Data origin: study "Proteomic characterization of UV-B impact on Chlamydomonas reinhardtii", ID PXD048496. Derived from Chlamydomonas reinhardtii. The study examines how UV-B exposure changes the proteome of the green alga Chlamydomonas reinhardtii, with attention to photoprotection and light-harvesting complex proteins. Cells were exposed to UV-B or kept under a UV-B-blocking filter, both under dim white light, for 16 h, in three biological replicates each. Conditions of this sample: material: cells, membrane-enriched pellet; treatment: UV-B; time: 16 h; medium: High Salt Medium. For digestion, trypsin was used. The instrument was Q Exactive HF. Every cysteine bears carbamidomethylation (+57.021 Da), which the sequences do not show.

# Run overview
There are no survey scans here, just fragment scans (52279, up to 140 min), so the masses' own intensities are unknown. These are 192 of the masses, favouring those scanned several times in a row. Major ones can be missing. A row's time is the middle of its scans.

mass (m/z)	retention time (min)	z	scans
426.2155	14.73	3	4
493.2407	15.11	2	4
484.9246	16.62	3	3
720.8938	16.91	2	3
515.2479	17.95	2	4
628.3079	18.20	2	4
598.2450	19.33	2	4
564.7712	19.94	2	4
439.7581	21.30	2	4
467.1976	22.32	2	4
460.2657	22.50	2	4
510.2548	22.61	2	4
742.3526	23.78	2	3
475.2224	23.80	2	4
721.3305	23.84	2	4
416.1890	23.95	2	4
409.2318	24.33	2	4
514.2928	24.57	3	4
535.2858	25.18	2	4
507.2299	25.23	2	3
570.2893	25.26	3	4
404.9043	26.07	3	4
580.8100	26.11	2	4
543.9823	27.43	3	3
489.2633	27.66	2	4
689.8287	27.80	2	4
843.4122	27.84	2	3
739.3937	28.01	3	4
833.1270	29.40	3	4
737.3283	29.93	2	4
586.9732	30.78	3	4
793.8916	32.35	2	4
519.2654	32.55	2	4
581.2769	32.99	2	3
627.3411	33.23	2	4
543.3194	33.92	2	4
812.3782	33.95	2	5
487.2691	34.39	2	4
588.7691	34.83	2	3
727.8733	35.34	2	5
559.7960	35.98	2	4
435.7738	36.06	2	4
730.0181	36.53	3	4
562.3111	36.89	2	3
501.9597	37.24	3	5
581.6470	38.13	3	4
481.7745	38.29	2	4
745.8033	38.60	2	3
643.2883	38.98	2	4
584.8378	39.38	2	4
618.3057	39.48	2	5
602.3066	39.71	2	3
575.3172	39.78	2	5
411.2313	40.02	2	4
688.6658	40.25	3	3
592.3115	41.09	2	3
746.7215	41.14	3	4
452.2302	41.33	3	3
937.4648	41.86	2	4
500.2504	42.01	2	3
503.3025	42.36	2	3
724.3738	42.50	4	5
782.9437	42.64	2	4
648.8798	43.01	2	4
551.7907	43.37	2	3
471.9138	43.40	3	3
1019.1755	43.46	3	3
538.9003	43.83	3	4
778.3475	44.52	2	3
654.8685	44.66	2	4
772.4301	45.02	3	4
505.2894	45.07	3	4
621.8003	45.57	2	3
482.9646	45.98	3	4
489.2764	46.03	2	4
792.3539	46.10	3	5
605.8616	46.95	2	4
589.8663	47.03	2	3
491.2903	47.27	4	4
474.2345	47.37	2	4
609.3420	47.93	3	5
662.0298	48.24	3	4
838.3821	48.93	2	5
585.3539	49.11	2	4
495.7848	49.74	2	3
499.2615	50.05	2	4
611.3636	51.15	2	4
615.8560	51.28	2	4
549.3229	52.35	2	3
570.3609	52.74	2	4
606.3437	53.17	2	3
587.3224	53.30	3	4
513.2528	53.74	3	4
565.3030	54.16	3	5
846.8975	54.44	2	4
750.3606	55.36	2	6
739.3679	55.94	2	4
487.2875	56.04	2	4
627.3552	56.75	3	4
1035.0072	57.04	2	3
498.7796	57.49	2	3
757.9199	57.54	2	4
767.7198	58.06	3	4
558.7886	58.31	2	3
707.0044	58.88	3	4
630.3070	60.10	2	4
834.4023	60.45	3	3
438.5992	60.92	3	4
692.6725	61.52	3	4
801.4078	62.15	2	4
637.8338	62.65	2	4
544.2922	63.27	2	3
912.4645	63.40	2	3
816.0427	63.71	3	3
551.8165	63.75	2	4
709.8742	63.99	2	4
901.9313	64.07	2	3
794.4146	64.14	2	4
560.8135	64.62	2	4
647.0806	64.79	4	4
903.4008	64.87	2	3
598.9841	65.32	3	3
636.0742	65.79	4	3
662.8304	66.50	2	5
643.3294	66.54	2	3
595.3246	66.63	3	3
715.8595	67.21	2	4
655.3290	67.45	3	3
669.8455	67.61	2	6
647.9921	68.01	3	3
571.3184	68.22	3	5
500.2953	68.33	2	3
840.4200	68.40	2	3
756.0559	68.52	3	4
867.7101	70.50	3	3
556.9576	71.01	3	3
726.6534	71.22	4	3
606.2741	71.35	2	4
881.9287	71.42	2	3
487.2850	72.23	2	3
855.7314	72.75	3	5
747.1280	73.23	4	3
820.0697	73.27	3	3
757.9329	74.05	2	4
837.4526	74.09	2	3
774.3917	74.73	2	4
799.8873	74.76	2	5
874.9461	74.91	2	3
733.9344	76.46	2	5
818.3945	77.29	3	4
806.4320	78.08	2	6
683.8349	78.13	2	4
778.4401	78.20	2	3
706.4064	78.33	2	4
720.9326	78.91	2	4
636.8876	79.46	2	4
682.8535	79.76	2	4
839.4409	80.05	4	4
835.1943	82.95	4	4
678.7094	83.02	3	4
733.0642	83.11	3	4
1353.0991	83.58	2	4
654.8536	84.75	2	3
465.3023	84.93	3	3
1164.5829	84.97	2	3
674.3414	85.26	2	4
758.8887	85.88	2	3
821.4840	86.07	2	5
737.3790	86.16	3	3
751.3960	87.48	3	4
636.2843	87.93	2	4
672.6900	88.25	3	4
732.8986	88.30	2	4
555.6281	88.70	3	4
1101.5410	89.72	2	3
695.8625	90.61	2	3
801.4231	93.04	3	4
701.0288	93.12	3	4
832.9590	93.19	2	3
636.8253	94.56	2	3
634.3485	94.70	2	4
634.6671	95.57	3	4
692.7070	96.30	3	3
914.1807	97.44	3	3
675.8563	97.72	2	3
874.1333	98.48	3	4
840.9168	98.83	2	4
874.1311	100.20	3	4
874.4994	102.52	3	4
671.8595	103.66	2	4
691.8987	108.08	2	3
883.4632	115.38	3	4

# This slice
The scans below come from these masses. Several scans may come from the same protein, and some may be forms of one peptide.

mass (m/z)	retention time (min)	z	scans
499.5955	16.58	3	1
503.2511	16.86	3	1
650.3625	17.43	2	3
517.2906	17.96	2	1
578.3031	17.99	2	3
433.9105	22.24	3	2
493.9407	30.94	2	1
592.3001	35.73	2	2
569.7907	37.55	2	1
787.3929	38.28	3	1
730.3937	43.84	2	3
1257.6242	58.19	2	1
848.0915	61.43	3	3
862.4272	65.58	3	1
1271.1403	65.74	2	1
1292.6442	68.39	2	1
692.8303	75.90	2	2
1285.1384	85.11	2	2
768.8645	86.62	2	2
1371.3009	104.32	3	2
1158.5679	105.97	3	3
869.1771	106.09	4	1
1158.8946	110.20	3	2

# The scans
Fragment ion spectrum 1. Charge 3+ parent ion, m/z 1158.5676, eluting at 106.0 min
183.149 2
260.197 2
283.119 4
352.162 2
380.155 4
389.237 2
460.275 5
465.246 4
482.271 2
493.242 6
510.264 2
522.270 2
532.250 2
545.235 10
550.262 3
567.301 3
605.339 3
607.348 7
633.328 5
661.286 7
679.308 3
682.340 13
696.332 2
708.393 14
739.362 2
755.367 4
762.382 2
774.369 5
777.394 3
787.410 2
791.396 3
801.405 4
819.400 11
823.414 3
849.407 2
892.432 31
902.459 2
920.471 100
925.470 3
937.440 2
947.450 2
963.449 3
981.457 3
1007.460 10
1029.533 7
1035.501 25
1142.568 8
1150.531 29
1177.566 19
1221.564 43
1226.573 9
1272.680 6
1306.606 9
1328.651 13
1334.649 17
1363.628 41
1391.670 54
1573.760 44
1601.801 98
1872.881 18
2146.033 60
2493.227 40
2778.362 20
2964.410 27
Annotated peaks: 260.197: y2 | 389.237: y3 | 460.275: y4 | 607.348: y5 | 708.393: y6 | 823.414: y7 | 920.471: y8 | 1035.501: y9 | 1150.531: y10 | 1221.564: y11 | 1334.649: y12 | 1391.670: y13 | 1601.801: y15 | 801.405: y15^2 | 2146.033: y21 | 2493.227: y24 | 2778.362: y27 | 2964.410: y29 | 510.264: b6 | 696.332: b8 | 981.457: b11 | 1328.651: b14 | 1872.881: b20 | 902.459: y8-H2O | 380.155: b5-NH3 | 493.242: b6-NH3 | 550.262: b7-NH3 | 679.308: b8-NH3 | 849.407: b10-NH3 | 963.449: b11-H2O | 482.271: a6 | 545.235: internal PGGAFD | 661.286: internal PDTFAE
Assignment: ANGGPLGEGLDPLHPGGAFDPLGLADDPDTFAELK
How sure: firm
Source protein: Chlorophyll a-b binding protein, chloroplastic (cabII-2, Q9AXF6)

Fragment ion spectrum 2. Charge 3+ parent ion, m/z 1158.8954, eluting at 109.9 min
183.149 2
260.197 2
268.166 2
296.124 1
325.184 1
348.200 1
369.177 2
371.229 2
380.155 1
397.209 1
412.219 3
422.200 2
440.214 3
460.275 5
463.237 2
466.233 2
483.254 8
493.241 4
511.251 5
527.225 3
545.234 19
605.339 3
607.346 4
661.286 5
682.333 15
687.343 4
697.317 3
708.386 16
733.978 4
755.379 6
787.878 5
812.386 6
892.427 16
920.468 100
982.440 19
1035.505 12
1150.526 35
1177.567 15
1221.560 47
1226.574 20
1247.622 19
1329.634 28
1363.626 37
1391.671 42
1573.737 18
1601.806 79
Against scan 1, this peptide measures about 0.98 Da heavier. Recurring here: that scan's y5, y6, y8, y9, y10, y11, y13 and y15. Shifted by that mass: that scan's b6 to 511.251, b8 to 697.317, b11 to 982.440, b14 to 1329.634.
Annotated peaks: 260.197: y2 | 460.275: y4 | 607.346: y5 | 708.386: y6 | 412.219: y7^2 | 920.468: y8 | 1035.505: y9 | 1150.526: y10 | 1221.560: y11 | 1391.671: y13 | 1601.806: y15 | 511.251: b6 | 697.317: b8 | 982.440: b11 | 1329.634: b14 | 371.229: y3-H2O | 687.343: y13-H2O^2 | 380.155: b5-H2O | 493.241: b6-H2O | 483.254: a6 | 268.166: internal GPL | 325.184: internal GGPL | 397.209: internal PLGE | 545.234: internal PGGAFD | 661.286: internal PDTFAE
Assignment: AN(deam)GGPLGEGLDPLHPGGAFDPLGLADDPDTFAELK
How sure: good
Source protein: Chlorophyll a-b binding protein, chloroplastic (cabII-2, Q9AXF6)

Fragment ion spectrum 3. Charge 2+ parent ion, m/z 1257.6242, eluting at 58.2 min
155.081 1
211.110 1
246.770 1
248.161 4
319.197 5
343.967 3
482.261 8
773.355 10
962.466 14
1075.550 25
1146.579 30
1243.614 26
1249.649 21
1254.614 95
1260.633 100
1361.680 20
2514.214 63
Annotated peaks: 248.161: y2 | 319.197: y3 | 482.261: y4 | 1254.614: y12 | 155.081: b2 | 962.466: b9 | 1075.550: b10 | 1146.579: b11 | 1260.633: b12 | 1243.614: b12-NH3
Assignment: GPLQNLSDHLANPGTNNAFAYATK
How sure: good
Source protein: a variant or close relative of Chlorophyll a-b binding protein, chloroplastic (cabII-2, Q9AXF6)

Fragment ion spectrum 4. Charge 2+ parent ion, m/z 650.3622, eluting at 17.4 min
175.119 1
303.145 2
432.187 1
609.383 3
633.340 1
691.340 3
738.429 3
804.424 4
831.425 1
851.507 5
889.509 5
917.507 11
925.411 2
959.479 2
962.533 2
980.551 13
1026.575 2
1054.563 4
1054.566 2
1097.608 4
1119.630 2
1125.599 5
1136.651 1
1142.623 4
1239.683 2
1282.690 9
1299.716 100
Annotated peaks: 175.119: y1 | 609.383: y5 | 738.429: y6 | 851.507: y7 | 980.551: y8 | 1136.651: y9 | 691.340: b5 | 804.424: b6 | 917.507: b7 | 1054.566: b8 | 1125.599: b9 | 962.533: y8-H2O | 1119.630: y9-NH3 | 303.145: b2-NH3 | 432.187: b3-NH3 | 889.509: a7 | 1026.575: a8 | 1097.608: a9 | 1299.716: p
Assignment: YRELELIHAR
How sure: firm
Source protein: Chlorophyll a-b binding protein, chloroplastic (cabII-2, Q9AXF6)

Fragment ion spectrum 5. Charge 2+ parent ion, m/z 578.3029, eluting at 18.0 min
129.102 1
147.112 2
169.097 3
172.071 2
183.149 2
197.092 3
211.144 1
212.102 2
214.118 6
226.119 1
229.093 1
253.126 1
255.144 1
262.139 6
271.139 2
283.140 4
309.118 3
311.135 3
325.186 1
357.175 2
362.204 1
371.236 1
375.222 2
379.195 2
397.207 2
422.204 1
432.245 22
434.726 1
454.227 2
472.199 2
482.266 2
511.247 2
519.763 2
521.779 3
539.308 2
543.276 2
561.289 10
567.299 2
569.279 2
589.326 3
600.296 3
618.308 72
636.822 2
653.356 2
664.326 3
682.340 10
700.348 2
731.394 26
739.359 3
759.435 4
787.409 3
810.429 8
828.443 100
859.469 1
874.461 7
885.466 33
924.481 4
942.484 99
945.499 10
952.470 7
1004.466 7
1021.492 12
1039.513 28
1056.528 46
Annotated peaks: 147.112: y1 | 262.139: y2 | 375.222: y3 | 432.245: y4 | 561.289: y5 | 618.308: y6 | 731.394: y7 | 828.443: y8 | 885.466: y9 | 942.484: y10 | 1056.528: y11 | 214.118: b2 | 271.139: b3 | 129.102: y1-H2O | 543.276: y5-H2O | 600.296: y6-H2O | 810.429: y8-H2O | 434.726: y9-NH3^2 | 924.481: y10-H2O | 1039.513: y11-NH3 | 519.763: y11-H2O^2 | 197.092: b2-NH3 | 253.126: b3-H2O | 311.135: b4-NH3 | 172.071: internal NG | 183.149: internal PL-CO | 211.144: internal PL | 212.102: internal GGP | 229.093: internal NGG | 325.186: internal GGPL | 357.175: internal LGEG | 397.207: internal PLGE | 454.227: internal PLGEG
Assignment: VNGGPLGEGLDK
How sure: firm
Source protein: a variant or close relative of Chlorophyll a-b binding protein, chloroplastic (cabII-2, Q9AXF6)

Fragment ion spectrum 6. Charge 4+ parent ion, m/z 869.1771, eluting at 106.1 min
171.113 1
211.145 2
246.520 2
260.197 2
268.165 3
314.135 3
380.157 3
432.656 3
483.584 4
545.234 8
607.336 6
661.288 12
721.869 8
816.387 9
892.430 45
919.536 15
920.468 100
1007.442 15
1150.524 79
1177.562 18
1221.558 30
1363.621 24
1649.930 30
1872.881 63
Same neutral mass as scan 1, in a different charge state and at about the same time. Recurring here: that scan's b20, y2, y8, y10 and y11.
Annotated peaks: 260.197: y2 | 920.468: y8 | 1150.524: y10 | 1221.558: y11 | 1872.881: b20 | 380.157: b5-NH3 | 171.113: internal LG | 211.145: internal PL | 268.165: internal GPL | 314.135: internal PDT | 545.234: internal PGGAFD
Assignment: ANGGPLGEGLDPLHPGGAFDPLGLADDPDTFAELK
How sure: tentative
Source protein: Chlorophyll a-b binding protein, chloroplastic (cabII-2, Q9AXF6), if the peptide is right

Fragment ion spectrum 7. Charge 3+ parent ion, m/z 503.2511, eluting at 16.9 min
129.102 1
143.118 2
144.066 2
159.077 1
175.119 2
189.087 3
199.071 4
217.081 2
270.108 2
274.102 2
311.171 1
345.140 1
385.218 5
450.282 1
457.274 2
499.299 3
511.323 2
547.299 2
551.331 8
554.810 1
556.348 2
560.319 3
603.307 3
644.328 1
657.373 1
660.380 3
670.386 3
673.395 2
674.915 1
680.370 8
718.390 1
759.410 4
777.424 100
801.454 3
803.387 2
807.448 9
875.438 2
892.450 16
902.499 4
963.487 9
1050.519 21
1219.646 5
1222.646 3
Annotated peaks: 175.119: y1 | 450.282: y3 | 551.331: y4 | 680.370: y5 | 777.424: y6 | 892.450: y7 | 963.487: y8 | 1050.519: y9 | 217.081: b2 | 345.140: b4 | 759.410: y6-H2O | 199.071: b2-H2O | 270.108: b3-H2O | 189.087: a2 | 159.077: internal SA | 274.102: internal SAD
Assignment: DTAGLSADPETFKR
How sure: firm
Source protein: Chlorophyll a-b binding protein, chloroplastic (cabII-2, Q9AXF6)

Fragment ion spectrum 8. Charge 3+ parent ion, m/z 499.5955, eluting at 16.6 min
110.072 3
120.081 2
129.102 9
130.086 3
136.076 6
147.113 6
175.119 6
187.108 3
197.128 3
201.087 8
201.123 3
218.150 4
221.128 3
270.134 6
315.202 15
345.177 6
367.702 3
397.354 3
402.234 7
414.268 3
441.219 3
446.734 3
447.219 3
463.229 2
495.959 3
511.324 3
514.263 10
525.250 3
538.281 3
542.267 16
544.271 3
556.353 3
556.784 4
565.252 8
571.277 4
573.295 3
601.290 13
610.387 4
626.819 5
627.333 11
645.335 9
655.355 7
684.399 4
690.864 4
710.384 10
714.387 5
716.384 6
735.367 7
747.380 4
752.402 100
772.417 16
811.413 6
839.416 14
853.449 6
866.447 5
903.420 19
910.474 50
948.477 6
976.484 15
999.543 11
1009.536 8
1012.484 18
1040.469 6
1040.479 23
Annotated peaks: 175.119: y1 | 441.219: y3 | 542.267: y4 | 655.355: y5 | 752.402: y6 | 853.449: y7 | 910.474: y8 | 1009.536: y9 | 201.087: b2 | 735.367: y6-NH3 | 367.702: y6-H2O^2 | 446.734: y8-H2O^2 | 447.219: y8-NH3^2 | 345.177: internal SVGT | 110.072: H immonium
Assignment: AELSSVGTPLTHER
How sure: firm
Source protein: Amine oxidase domain-containing protein (CHLRE_16g674950v5, A8J3K3)

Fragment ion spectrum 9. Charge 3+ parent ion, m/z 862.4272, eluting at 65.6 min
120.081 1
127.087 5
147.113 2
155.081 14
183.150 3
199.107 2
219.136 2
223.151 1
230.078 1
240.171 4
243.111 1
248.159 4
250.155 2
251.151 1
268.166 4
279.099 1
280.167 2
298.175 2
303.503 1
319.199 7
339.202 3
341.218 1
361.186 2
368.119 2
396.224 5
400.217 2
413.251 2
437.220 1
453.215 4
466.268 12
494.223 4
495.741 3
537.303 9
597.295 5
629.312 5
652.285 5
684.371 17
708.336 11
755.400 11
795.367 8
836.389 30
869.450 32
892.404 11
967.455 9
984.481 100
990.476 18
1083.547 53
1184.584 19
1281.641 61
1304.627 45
Annotated peaks: 147.113: y1 | 248.159: y2 | 319.199: y3 | 466.268: y4 | 537.303: y5 | 684.371: y6 | 755.400: y7 | 869.450: y8 | 984.481: y9 | 1083.547: y10 | 1184.584: y11 | 1281.641: y12 | 155.081: b2 | 268.166: b3 | 396.224: b4 | 990.476: b9 | 495.741: b9^2 | 1304.627: b12 | 967.455: y9-NH3 | 250.155: b3-H2O | 836.389: b8-NH3 | 127.087: a2 | 240.171: a3 | 199.107: internal PT | 230.078: internal N(deam)N | 251.151: internal HL | 280.167: internal PTV-H2O | 298.175: internal PTV | 339.202: internal PIQ | 368.119: internal DDH | 437.220: internal AFAF | 120.081: F immonium
Assignment: GPIQNLDDHLSNPTVN(deam)NAFAFATK
How sure: good
Source protein: a variant or close relative of Chlorophyll a-b binding protein, chloroplastic (cabII-2, Q9AXF6)

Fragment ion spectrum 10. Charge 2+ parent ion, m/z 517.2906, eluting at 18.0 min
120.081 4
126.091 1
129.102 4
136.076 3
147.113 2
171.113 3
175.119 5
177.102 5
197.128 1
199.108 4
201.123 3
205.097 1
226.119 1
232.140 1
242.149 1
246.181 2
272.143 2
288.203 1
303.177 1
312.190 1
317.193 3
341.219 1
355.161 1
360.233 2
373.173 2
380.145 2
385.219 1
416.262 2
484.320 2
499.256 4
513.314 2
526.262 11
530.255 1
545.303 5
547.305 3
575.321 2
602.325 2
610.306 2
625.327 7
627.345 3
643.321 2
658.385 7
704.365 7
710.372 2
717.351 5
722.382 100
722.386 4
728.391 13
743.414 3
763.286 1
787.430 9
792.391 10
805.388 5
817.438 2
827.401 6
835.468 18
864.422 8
Annotated peaks: 175.119: y1 | 526.262: y4 | 625.327: y5 | 722.382: y6 | 835.468: y7 | 199.108: b2 | 312.190: b3 | 704.365: y6-H2O | 171.113: a2 | 197.128: internal PV | 136.076: Y immonium
Assignment: TPIPVSYTR
How sure: good
Source protein: Uncharacterized protein (CHLRE_06g261750v5, A0A2K3DMS8)

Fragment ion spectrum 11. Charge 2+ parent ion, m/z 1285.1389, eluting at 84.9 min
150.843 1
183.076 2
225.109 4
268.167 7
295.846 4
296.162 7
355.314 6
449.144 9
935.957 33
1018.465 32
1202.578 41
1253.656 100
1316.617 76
Annotated peaks: 1253.656: y12 | 183.076: b2 | 296.162: b3 | 1018.465: b9 | 1202.578: b11 | 1316.617: b12 | 268.167: a3
Assignment: (fo)-GPIQNLDDHLANPTAVNAFAYATK
How sure: speculative
Source protein: Chlorophyll a-b binding protein, chloroplastic (cabII-2, Q9AXF6), if the peptide is right

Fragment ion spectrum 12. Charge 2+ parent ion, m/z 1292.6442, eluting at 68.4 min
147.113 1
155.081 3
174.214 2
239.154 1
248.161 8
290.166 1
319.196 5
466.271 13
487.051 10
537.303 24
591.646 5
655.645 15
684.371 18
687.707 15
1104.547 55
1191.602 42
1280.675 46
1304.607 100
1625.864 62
Compared with scan 9, this peptide measures about 0.99 Da lighter. Recurring here: scan 9's b2, b12, y1, y2, y3, y4, y5 and y6. Moved by the same mass: that scan's y12 to 1280.675.
Annotated peaks: 147.113: y1 | 248.161: y2 | 319.196: y3 | 466.271: y4 | 537.303: y5 | 684.371: y6 | 1280.675: y12 | 155.081: b2 | 1304.607: b12
Assignment: GPIQNLDDHLSNPTVNNAFAFATK
How sure: good
Source protein: a variant or close relative of Chlorophyll a-b binding protein, chloroplastic (cabII-2, Q9AXF6)

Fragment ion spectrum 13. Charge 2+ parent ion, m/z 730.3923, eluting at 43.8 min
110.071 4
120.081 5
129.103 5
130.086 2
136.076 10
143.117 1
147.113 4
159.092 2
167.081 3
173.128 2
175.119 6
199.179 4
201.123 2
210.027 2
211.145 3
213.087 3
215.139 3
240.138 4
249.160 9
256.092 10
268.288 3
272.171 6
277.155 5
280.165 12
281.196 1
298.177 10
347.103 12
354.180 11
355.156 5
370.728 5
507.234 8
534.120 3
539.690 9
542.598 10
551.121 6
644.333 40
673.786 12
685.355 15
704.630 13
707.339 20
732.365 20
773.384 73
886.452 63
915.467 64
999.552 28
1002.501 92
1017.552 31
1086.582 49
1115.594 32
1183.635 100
Annotated peaks: 147.113: y1 | 644.333: y7 | 773.384: y8 | 886.452: y9 | 999.552: y10 | 1086.582: y11 | 1183.635: y12 | 277.155: b2 | 129.103: y1-H2O | 130.086: y1-NH3 | 201.123: y2-NH3 | 249.160: a2 | 211.145: internal LP | 280.165: internal LPS-H2O | 298.177: internal LPS | 354.180: internal PNAA | 136.076: Y immonium
Assignment: YLPSLLESGPNAAK
How sure: firm
Source protein: Amine oxidase domain-containing protein (CHLRE_16g674950v5, A8J3K3)

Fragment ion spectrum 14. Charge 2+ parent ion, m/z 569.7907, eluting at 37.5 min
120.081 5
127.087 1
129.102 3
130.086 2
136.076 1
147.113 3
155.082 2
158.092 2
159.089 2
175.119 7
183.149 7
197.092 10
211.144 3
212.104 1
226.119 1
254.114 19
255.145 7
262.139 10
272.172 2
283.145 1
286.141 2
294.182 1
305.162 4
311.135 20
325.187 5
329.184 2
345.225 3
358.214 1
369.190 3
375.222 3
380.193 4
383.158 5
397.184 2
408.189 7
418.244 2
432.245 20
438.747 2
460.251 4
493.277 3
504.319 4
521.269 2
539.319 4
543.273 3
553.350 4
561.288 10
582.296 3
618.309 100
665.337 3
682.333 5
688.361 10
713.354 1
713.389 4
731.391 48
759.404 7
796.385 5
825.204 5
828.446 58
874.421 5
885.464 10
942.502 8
Relative to scan 5, the neutral mass is about 17.02 Da lighter. Recurring here: scan 5's y2, y3, y4, y5, y6, y7, y8 and y9. Moved by the same mass: that scan's b2 to 197.092, b3 to 254.114.
Annotated peaks: 147.113: y1 | 262.139: y2 | 375.222: y3 | 432.245: y4 | 561.288: y5 | 618.309: y6 | 731.391: y7 | 828.446: y8 | 885.464: y9 | 197.092: b2 | 254.114: b3 | 311.135: b4 | 408.189: b5 | 521.269: b6 | 129.102: y1-H2O | 130.086: y1-NH3 | 543.273: y5-H2O | 713.389: y7-H2O | 226.119: a3 | 380.193: a5 | 493.277: a6 | 127.087: internal GP-CO | 155.082: internal GP | 183.149: internal PL-CO | 211.144: internal PL | 212.104: internal GGP | 286.141: internal GLD | 325.187: internal GGPL
Assignment: VN(-nh3)GGPLGEGLDK
How sure: fair
Source protein: a variant or close relative of Chlorophyll a-b binding protein, chloroplastic (cabII-2, Q9AXF6), if the peptide is right

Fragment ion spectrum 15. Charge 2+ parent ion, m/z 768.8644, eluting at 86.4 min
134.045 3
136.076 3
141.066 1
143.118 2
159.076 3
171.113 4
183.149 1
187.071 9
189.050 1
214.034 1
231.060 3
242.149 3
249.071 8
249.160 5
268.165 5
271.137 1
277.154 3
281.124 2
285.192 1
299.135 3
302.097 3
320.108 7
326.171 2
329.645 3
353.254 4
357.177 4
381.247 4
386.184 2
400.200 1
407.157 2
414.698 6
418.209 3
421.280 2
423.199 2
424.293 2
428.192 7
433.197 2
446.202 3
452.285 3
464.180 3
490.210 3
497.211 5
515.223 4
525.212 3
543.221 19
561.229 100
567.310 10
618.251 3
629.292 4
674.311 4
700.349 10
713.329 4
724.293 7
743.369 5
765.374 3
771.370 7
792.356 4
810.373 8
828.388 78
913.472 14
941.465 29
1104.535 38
Annotated peaks: 134.045: y1 | 249.071: y2 | 320.108: y3 | 433.197: y4 | 490.210: y5 | 700.349: y7 | 277.154: b2 | 1104.535: b11 | 231.060: y2-H2O | 302.097: y3-H2O | 249.160: a2 | 136.076: Y immonium
Assignment: LYPGGSFDPLGLADD
How sure: firm
Source protein: a variant or close relative of Chlorophyll a-b binding protein, chloroplastic (cabII-2, Q9AXF6)

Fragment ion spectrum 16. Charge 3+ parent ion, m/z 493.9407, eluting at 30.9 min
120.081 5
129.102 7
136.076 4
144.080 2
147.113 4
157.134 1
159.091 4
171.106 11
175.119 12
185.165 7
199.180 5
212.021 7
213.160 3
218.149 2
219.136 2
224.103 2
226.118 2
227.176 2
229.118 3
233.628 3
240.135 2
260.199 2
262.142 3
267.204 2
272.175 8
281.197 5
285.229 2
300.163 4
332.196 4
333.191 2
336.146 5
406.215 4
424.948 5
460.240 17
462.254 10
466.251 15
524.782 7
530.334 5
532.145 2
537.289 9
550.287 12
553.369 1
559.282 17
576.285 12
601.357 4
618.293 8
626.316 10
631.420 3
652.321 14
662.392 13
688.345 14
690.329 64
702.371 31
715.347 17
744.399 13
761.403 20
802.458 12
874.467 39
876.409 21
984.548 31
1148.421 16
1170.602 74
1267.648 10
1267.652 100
Annotated peaks: 175.119: y1 | 618.293: y4 | 715.347: y5 | 984.548: y7 | 550.287: y8^2 | 1170.602: y9 | 1267.652: y10 | 213.160: b2 | 185.165: a2 | 159.091: W immonium
Assignment: LVPADRLPEQWR
How sure: firm
Source protein: Amine oxidase domain-containing protein (CHLRE_16g674950v5, A8J3K3)

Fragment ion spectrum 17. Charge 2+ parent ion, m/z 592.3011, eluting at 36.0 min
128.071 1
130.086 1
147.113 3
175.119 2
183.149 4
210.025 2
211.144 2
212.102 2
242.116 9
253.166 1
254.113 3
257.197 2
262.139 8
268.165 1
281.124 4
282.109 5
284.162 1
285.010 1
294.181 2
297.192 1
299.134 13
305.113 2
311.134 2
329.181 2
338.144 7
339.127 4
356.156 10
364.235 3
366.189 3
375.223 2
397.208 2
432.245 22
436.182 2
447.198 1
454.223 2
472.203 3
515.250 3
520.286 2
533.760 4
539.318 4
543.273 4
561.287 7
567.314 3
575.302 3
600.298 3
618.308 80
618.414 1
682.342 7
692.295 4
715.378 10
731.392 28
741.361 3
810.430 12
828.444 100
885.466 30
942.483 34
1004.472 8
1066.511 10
Compared with scan 5, the neutral mass is about 28.00 Da heavier. Recurring here: that scan's y3, y4, y5, y6, y7, y8, y9 and y10. Moved by the same mass: scan 5's b2 to 242.116, b3 to 299.134.
Annotated peaks: 147.113: y1 | 262.139: y2 | 375.223: y3 | 432.245: y4 | 561.287: y5 | 618.308: y6 | 731.392: y7 | 828.444: y8 | 885.466: y9 | 942.483: y10 | 128.071: b1 | 242.116: b2 | 299.134: b3 | 356.156: b4 | 130.086: y1-NH3 | 543.273: y5-H2O | 600.298: y6-H2O | 810.430: y8-H2O | 281.124: b3-H2O | 282.109: b3-NH3 | 338.144: b4-H2O | 339.127: b4-NH3 | 436.182: b5-NH3 | 183.149: internal PL-CO | 211.144: internal PL | 212.102: internal GGP | 268.165: internal GPL | 397.208: internal PLGE | 567.314: internal PLGEGL
Assignment: (fo)-VNGGPLGEGLDK
How sure: good
Source protein: a variant or close relative of Chlorophyll a-b binding protein, chloroplastic (cabII-2, Q9AXF6)

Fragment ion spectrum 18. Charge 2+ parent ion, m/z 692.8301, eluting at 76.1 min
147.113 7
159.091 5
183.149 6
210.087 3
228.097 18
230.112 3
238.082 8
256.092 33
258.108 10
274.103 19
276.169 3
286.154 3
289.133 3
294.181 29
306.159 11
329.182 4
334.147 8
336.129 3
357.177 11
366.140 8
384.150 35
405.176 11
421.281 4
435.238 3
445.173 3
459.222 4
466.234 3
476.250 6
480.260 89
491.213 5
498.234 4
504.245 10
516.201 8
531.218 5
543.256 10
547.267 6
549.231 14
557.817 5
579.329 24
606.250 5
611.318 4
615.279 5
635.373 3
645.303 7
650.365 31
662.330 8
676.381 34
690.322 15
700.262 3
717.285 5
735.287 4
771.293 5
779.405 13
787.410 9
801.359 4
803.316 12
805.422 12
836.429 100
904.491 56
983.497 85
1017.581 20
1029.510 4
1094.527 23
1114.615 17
Annotated peaks: 147.113: y1 | 294.181: y2 | 480.260: y3 | 579.329: y4 | 650.365: y5 | 779.405: y6 | 836.429: y7 | 983.497: y8 | 274.103: b3 | 549.231: b5 | 606.250: b6 | 735.287: b7 | 276.169: y2-H2O | 1094.527: y9-NH3 | 256.092: b3-H2O | 384.150: b4-H2O | 531.218: b5-H2O | 717.285: b7-H2O | 230.112: internal TQ | 258.108: internal GEA | 286.154: internal VW | 357.177: internal GEAV | 405.176: internal FGEA | 159.091: W immonium
Assignment: (fo)-SGTQFGEAVWFK
How sure: good
Source protein: a variant or close relative of Chlorophyll a-b binding protein, chloroplastic (cabII-2, Q9AXF6)

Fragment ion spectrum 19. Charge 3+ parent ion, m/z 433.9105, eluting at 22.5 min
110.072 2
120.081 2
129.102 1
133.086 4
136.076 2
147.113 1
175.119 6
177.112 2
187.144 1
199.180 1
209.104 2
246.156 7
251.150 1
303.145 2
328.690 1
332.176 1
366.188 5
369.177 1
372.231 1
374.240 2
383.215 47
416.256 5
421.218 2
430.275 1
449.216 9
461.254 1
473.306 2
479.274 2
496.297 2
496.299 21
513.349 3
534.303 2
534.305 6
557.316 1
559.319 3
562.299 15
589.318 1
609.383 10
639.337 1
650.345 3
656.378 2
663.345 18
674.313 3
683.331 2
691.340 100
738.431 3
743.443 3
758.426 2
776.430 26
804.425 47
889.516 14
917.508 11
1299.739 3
The same neutral mass as scan 4, at another charge, but 5 min later. Shared peaks include that scan's b5, b6, b7, y1, y5 and y6.
Annotated peaks: 175.119: y1 | 246.156: y2 | 383.215: y3 | 496.299: y4 | 609.383: y5 | 738.431: y6 | 449.216: b3 | 562.299: b4 | 691.340: b5 | 804.425: b6 | 917.508: b7 | 366.188: y3-NH3 | 479.274: y4-NH3 | 303.145: b2-NH3 | 674.313: b5-NH3 | 421.218: a3 | 534.303: a4 | 663.345: a5 | 776.430: a6 | 889.516: a7 | 209.104: internal HA | 251.150: internal IH | 110.072: H immonium | 136.076: Y immonium
Assignment: YRELELIHAR
How sure: firm
Source protein: Chlorophyll a-b binding protein, chloroplastic (cabII-2, Q9AXF6)

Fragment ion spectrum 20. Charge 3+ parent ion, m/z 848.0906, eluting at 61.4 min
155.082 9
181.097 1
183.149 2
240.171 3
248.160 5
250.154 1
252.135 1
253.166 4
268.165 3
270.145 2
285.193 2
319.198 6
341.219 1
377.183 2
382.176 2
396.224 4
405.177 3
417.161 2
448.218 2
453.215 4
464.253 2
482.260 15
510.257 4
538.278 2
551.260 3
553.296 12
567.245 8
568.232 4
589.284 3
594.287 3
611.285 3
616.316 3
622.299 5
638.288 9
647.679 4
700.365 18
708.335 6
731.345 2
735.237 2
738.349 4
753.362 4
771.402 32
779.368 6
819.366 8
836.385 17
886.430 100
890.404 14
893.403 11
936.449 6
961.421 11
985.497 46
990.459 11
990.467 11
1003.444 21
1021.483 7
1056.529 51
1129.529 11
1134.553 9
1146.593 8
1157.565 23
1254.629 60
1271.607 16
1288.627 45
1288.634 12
Annotated peaks: 248.160: y2 | 319.198: y3 | 482.260: y4 | 553.296: y5 | 700.365: y6 | 771.402: y7 | 886.430: y8 | 985.497: y9 | 1056.529: y10 | 1254.629: y12 | 155.082: b2 | 268.165: b3 | 396.224: b4 | 990.467: b9 | 1288.627: b12 | 464.253: y4-H2O | 1129.529: y21-NH3^2 | 250.154: b3-H2O | 836.385: b8-NH3 | 1271.607: b12-NH3 | 240.171: a3 | 252.135: internal PTA-H2O | 270.145: internal PTA | 382.176: internal FAY | 405.177: internal N(deam)AFA | 453.215: internal AFAY
Assignment: GPIQNLDDHLANPTAVN(deam)AFAYATK
How sure: firm
Source protein: Chlorophyll a-b binding protein, chloroplastic (cabII-2, Q9AXF6)

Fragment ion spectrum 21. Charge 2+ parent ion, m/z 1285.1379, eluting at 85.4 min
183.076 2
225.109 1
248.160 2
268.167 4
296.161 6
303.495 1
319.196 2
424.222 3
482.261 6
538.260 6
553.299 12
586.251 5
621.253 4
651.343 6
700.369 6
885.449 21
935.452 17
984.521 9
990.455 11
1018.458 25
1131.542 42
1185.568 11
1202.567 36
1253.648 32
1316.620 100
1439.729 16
Relative to scan 20, this peptide measures about 27.01 Da heavier. Recurring here: that scan's y2, y3, y4, y5 and y6.
Annotated peaks: 248.160: y2 | 319.196: y3 | 482.261: y4 | 553.299: y5 | 700.369: y6 | 885.449: y8 | 984.521: y9 | 1253.648: y12 | 183.076: b2 | 296.161: b3 | 424.222: b4 | 538.260: b5 | 651.343: b6 | 1018.458: b9 | 1131.542: b10 | 1202.567: b11 | 1316.620: b12 | 935.452: b18^2 | 1185.568: b11-NH3 | 268.167: a3
Assignment: (fo)-GPIQNLDDHLANPTAVNAFAYATK
How sure: good
Source protein: Chlorophyll a-b binding protein, chloroplastic (cabII-2, Q9AXF6)

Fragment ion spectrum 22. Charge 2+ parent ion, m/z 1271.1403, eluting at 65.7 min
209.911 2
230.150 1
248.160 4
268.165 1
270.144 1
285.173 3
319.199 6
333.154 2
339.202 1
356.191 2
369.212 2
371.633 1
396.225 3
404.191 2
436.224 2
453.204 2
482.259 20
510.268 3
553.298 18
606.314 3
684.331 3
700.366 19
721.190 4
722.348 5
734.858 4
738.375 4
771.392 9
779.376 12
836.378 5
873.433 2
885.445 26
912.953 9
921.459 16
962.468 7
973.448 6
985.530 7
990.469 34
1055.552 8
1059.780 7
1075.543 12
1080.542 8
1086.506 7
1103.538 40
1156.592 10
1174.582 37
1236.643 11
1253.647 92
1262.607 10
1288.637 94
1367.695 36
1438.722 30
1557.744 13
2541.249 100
Against scan 20, the neutral mass is about 0.98 Da lighter. The peaks in common include scan 20's b9, b12, y2, y3, y4, y5, y6 and y7. Moved by the same mass: that scan's y8 to 885.445, y10 to 1055.552, y12 to 1253.647.
Annotated peaks: 248.160: y2 | 319.199: y3 | 482.259: y4 | 553.298: y5 | 700.366: y6 | 771.392: y7 | 885.445: y8 | 1055.552: y10 | 1156.592: y11 | 1253.647: y12 | 1367.695: y13 | 1438.722: y14 | 268.165: b3 | 396.225: b4 | 510.268: b5 | 738.375: b7 | 990.469: b9 | 1103.538: b10 | 1174.582: b11 | 1288.637: b12 | 1557.744: b15 | 779.376: b15^2 | 921.459: b18^2 | 230.150: y2-H2O | 1236.643: y12-NH3 | 606.314: b6-NH3 | 836.378: b8-NH3 | 973.448: b9-NH3 | 1086.506: b10-NH3 | 684.331: b13-H2O^2 | 734.858: b14-H2O^2 | 912.953: b18-NH3^2 | 962.468: a9 | 1262.607: p-NH3^2 | 270.144: internal PTA | 333.154: internal NAF | 339.202: internal PIQ | 356.191: internal IQN | 369.212: internal PTAV | 404.191: internal NAFA
Assignment: GPIQNLDDHLANPTAVNAFAYATK
How sure: firm
Source protein: Chlorophyll a-b binding protein, chloroplastic (cabII-2, Q9AXF6)

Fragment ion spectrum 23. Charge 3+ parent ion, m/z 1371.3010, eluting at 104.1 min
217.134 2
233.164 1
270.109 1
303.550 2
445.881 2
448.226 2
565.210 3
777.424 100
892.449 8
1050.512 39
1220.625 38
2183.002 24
Relative to scan 7, the neutral mass is about 2604.15 Da heavier. Shared peaks include scan 7's y6, y7 and y9.
Annotated peaks: 777.424: y6 | 892.449: y7 | 1050.512: y9 | 1220.625: y11 | 2183.002: y20 | 217.134: y3-NH3^2 | 233.164: a2 | 270.109: internal PGD
Assignment: FLGPFSEGDTPAYLTGEFPGDYGWDTAGLSADPETFKR
How sure: tentative
Source protein: Chlorophyll a-b binding protein, chloroplastic (cabII-2, Q9AXF6), if the peptide is right

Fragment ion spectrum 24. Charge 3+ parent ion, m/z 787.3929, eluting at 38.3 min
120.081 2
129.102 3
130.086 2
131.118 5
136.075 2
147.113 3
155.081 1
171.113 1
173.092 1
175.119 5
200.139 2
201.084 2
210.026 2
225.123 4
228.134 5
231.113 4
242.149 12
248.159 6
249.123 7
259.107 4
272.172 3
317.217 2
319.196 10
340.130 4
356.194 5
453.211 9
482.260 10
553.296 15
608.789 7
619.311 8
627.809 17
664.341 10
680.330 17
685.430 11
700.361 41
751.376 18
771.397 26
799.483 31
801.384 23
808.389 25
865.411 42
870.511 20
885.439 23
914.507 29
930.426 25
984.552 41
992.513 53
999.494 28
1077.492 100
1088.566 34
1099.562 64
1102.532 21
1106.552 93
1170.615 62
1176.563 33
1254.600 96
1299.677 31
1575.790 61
Relative to scan 3, this peptide measures about 154.08 Da lighter. The peaks in common include that scan's y2, y3, y4 and y12. Shifted by that mass: scan 3's b9 to 808.389 (b7 here), b11 to 992.513 (b9 here), b12 to 1106.552 (b10 here).
Annotated peaks: 147.113: y1 | 248.159: y2 | 319.196: y3 | 482.260: y4 | 553.296: y5 | 700.361: y6 | 771.397: y7 | 885.439: y8 | 999.494: y9 | 1254.600: y12 | 627.809: y12^2 | 242.149: b2 | 356.194: b3 | 808.389: b7 | 992.513: b9 | 1106.552: b10 | 129.102: y1-H2O | 130.086: y1-NH3 | 225.123: b2-NH3 | 1088.566: b10-H2O | 155.081: internal PG | 173.092: internal AT | 200.139: internal NL-CO | 228.134: internal NL | 453.211: internal AFAY | 120.081: F immonium | 136.075: Y immonium
Assignment: LQNLSDHLANPGTNNAFAYATK
How sure: firm
Source protein: a variant or close relative of Chlorophyll a-b binding protein, chloroplastic (cabII-2, Q9AXF6)

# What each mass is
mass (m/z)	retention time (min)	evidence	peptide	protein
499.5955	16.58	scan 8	AELSSVGTPLTHER	Amine oxidase domain-containing protein (A8J3K3)
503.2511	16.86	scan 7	DTAGLSADPETFKR	cabII-2
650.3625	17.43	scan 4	YRELELIHAR	cabII-2
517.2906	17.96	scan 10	TPIPVSYTR	Uncharacterized protein (A0A2K3DMS8)
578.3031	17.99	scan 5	VNGGPLGEGLDK	a variant or close relative of cabII-2
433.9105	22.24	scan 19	YRELELIHAR	cabII-2
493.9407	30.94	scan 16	LVPADRLPEQWR	Amine oxidase domain-containing protein (A8J3K3)
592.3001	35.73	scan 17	(fo)-VNGGPLGEGLDK	a variant or close relative of cabII-2
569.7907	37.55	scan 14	VN(-nh3)GGPLGEGLDK (uncertain)	a variant or close relative of cabII-2, if the peptide is right
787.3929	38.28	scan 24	LQNLSDHLANPGTNNAFAYATK	a variant or close relative of cabII-2
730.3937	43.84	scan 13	YLPSLLESGPNAAK	Amine oxidase domain-containing protein (A8J3K3)
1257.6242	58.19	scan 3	GPLQNLSDHLANPGTNNAFAYATK	a variant or close relative of cabII-2
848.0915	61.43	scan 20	GPIQNLDDHLANPTAVN(deam)AFAYATK	cabII-2
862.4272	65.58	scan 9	GPIQNLDDHLSNPTVN(deam)NAFAFATK	a variant or close relative of cabII-2
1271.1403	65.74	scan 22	GPIQNLDDHLANPTAVNAFAYATK	cabII-2
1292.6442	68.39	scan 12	GPIQNLDDHLSNPTVNNAFAFATK	a variant or close relative of cabII-2
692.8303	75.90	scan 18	(fo)-SGTQFGEAVWFK	a variant or close relative of cabII-2
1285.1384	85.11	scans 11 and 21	(fo)-GPIQNLDDHLANPTAVNAFAYATK	cabII-2
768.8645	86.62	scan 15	LYPGGSFDPLGLADD	a variant or close relative of cabII-2
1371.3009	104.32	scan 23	FLGPFSEGDTPAYLTGEFPGDYGWDTAGLSADPETFKR (uncertain)	cabII-2, if the peptide is right
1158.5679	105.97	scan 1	ANGGPLGEGLDPLHPGGAFDPLGLADDPDTFAELK	cabII-2
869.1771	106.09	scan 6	ANGGPLGEGLDPLHPGGAFDPLGLADDPDTFAELK (uncertain)	cabII-2, if the peptide is right
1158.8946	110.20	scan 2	AN(deam)GGPLGEGLDPLHPGGAFDPLGLADDPDTFAELK	cabII-2

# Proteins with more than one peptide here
- Scans 1, 2, 3, 4, 5, 7, 9, 12, 15, 17, 18, 19, 20, 21, 22 and 24: 10 peptides of Chlorophyll a-b binding protein, chloroplastic (cabII-2, Q9AXF6) or of its close relatives. Scans 6, 11, 14 and 23 may belong here too.
- Scans 8, 13 and 16: 3 peptides of Amine oxidase domain-containing protein (CHLRE_16g674950v5, A8J3K3). These scans cover residues 203-216, 344-355 and 473-486 of its 558 residues.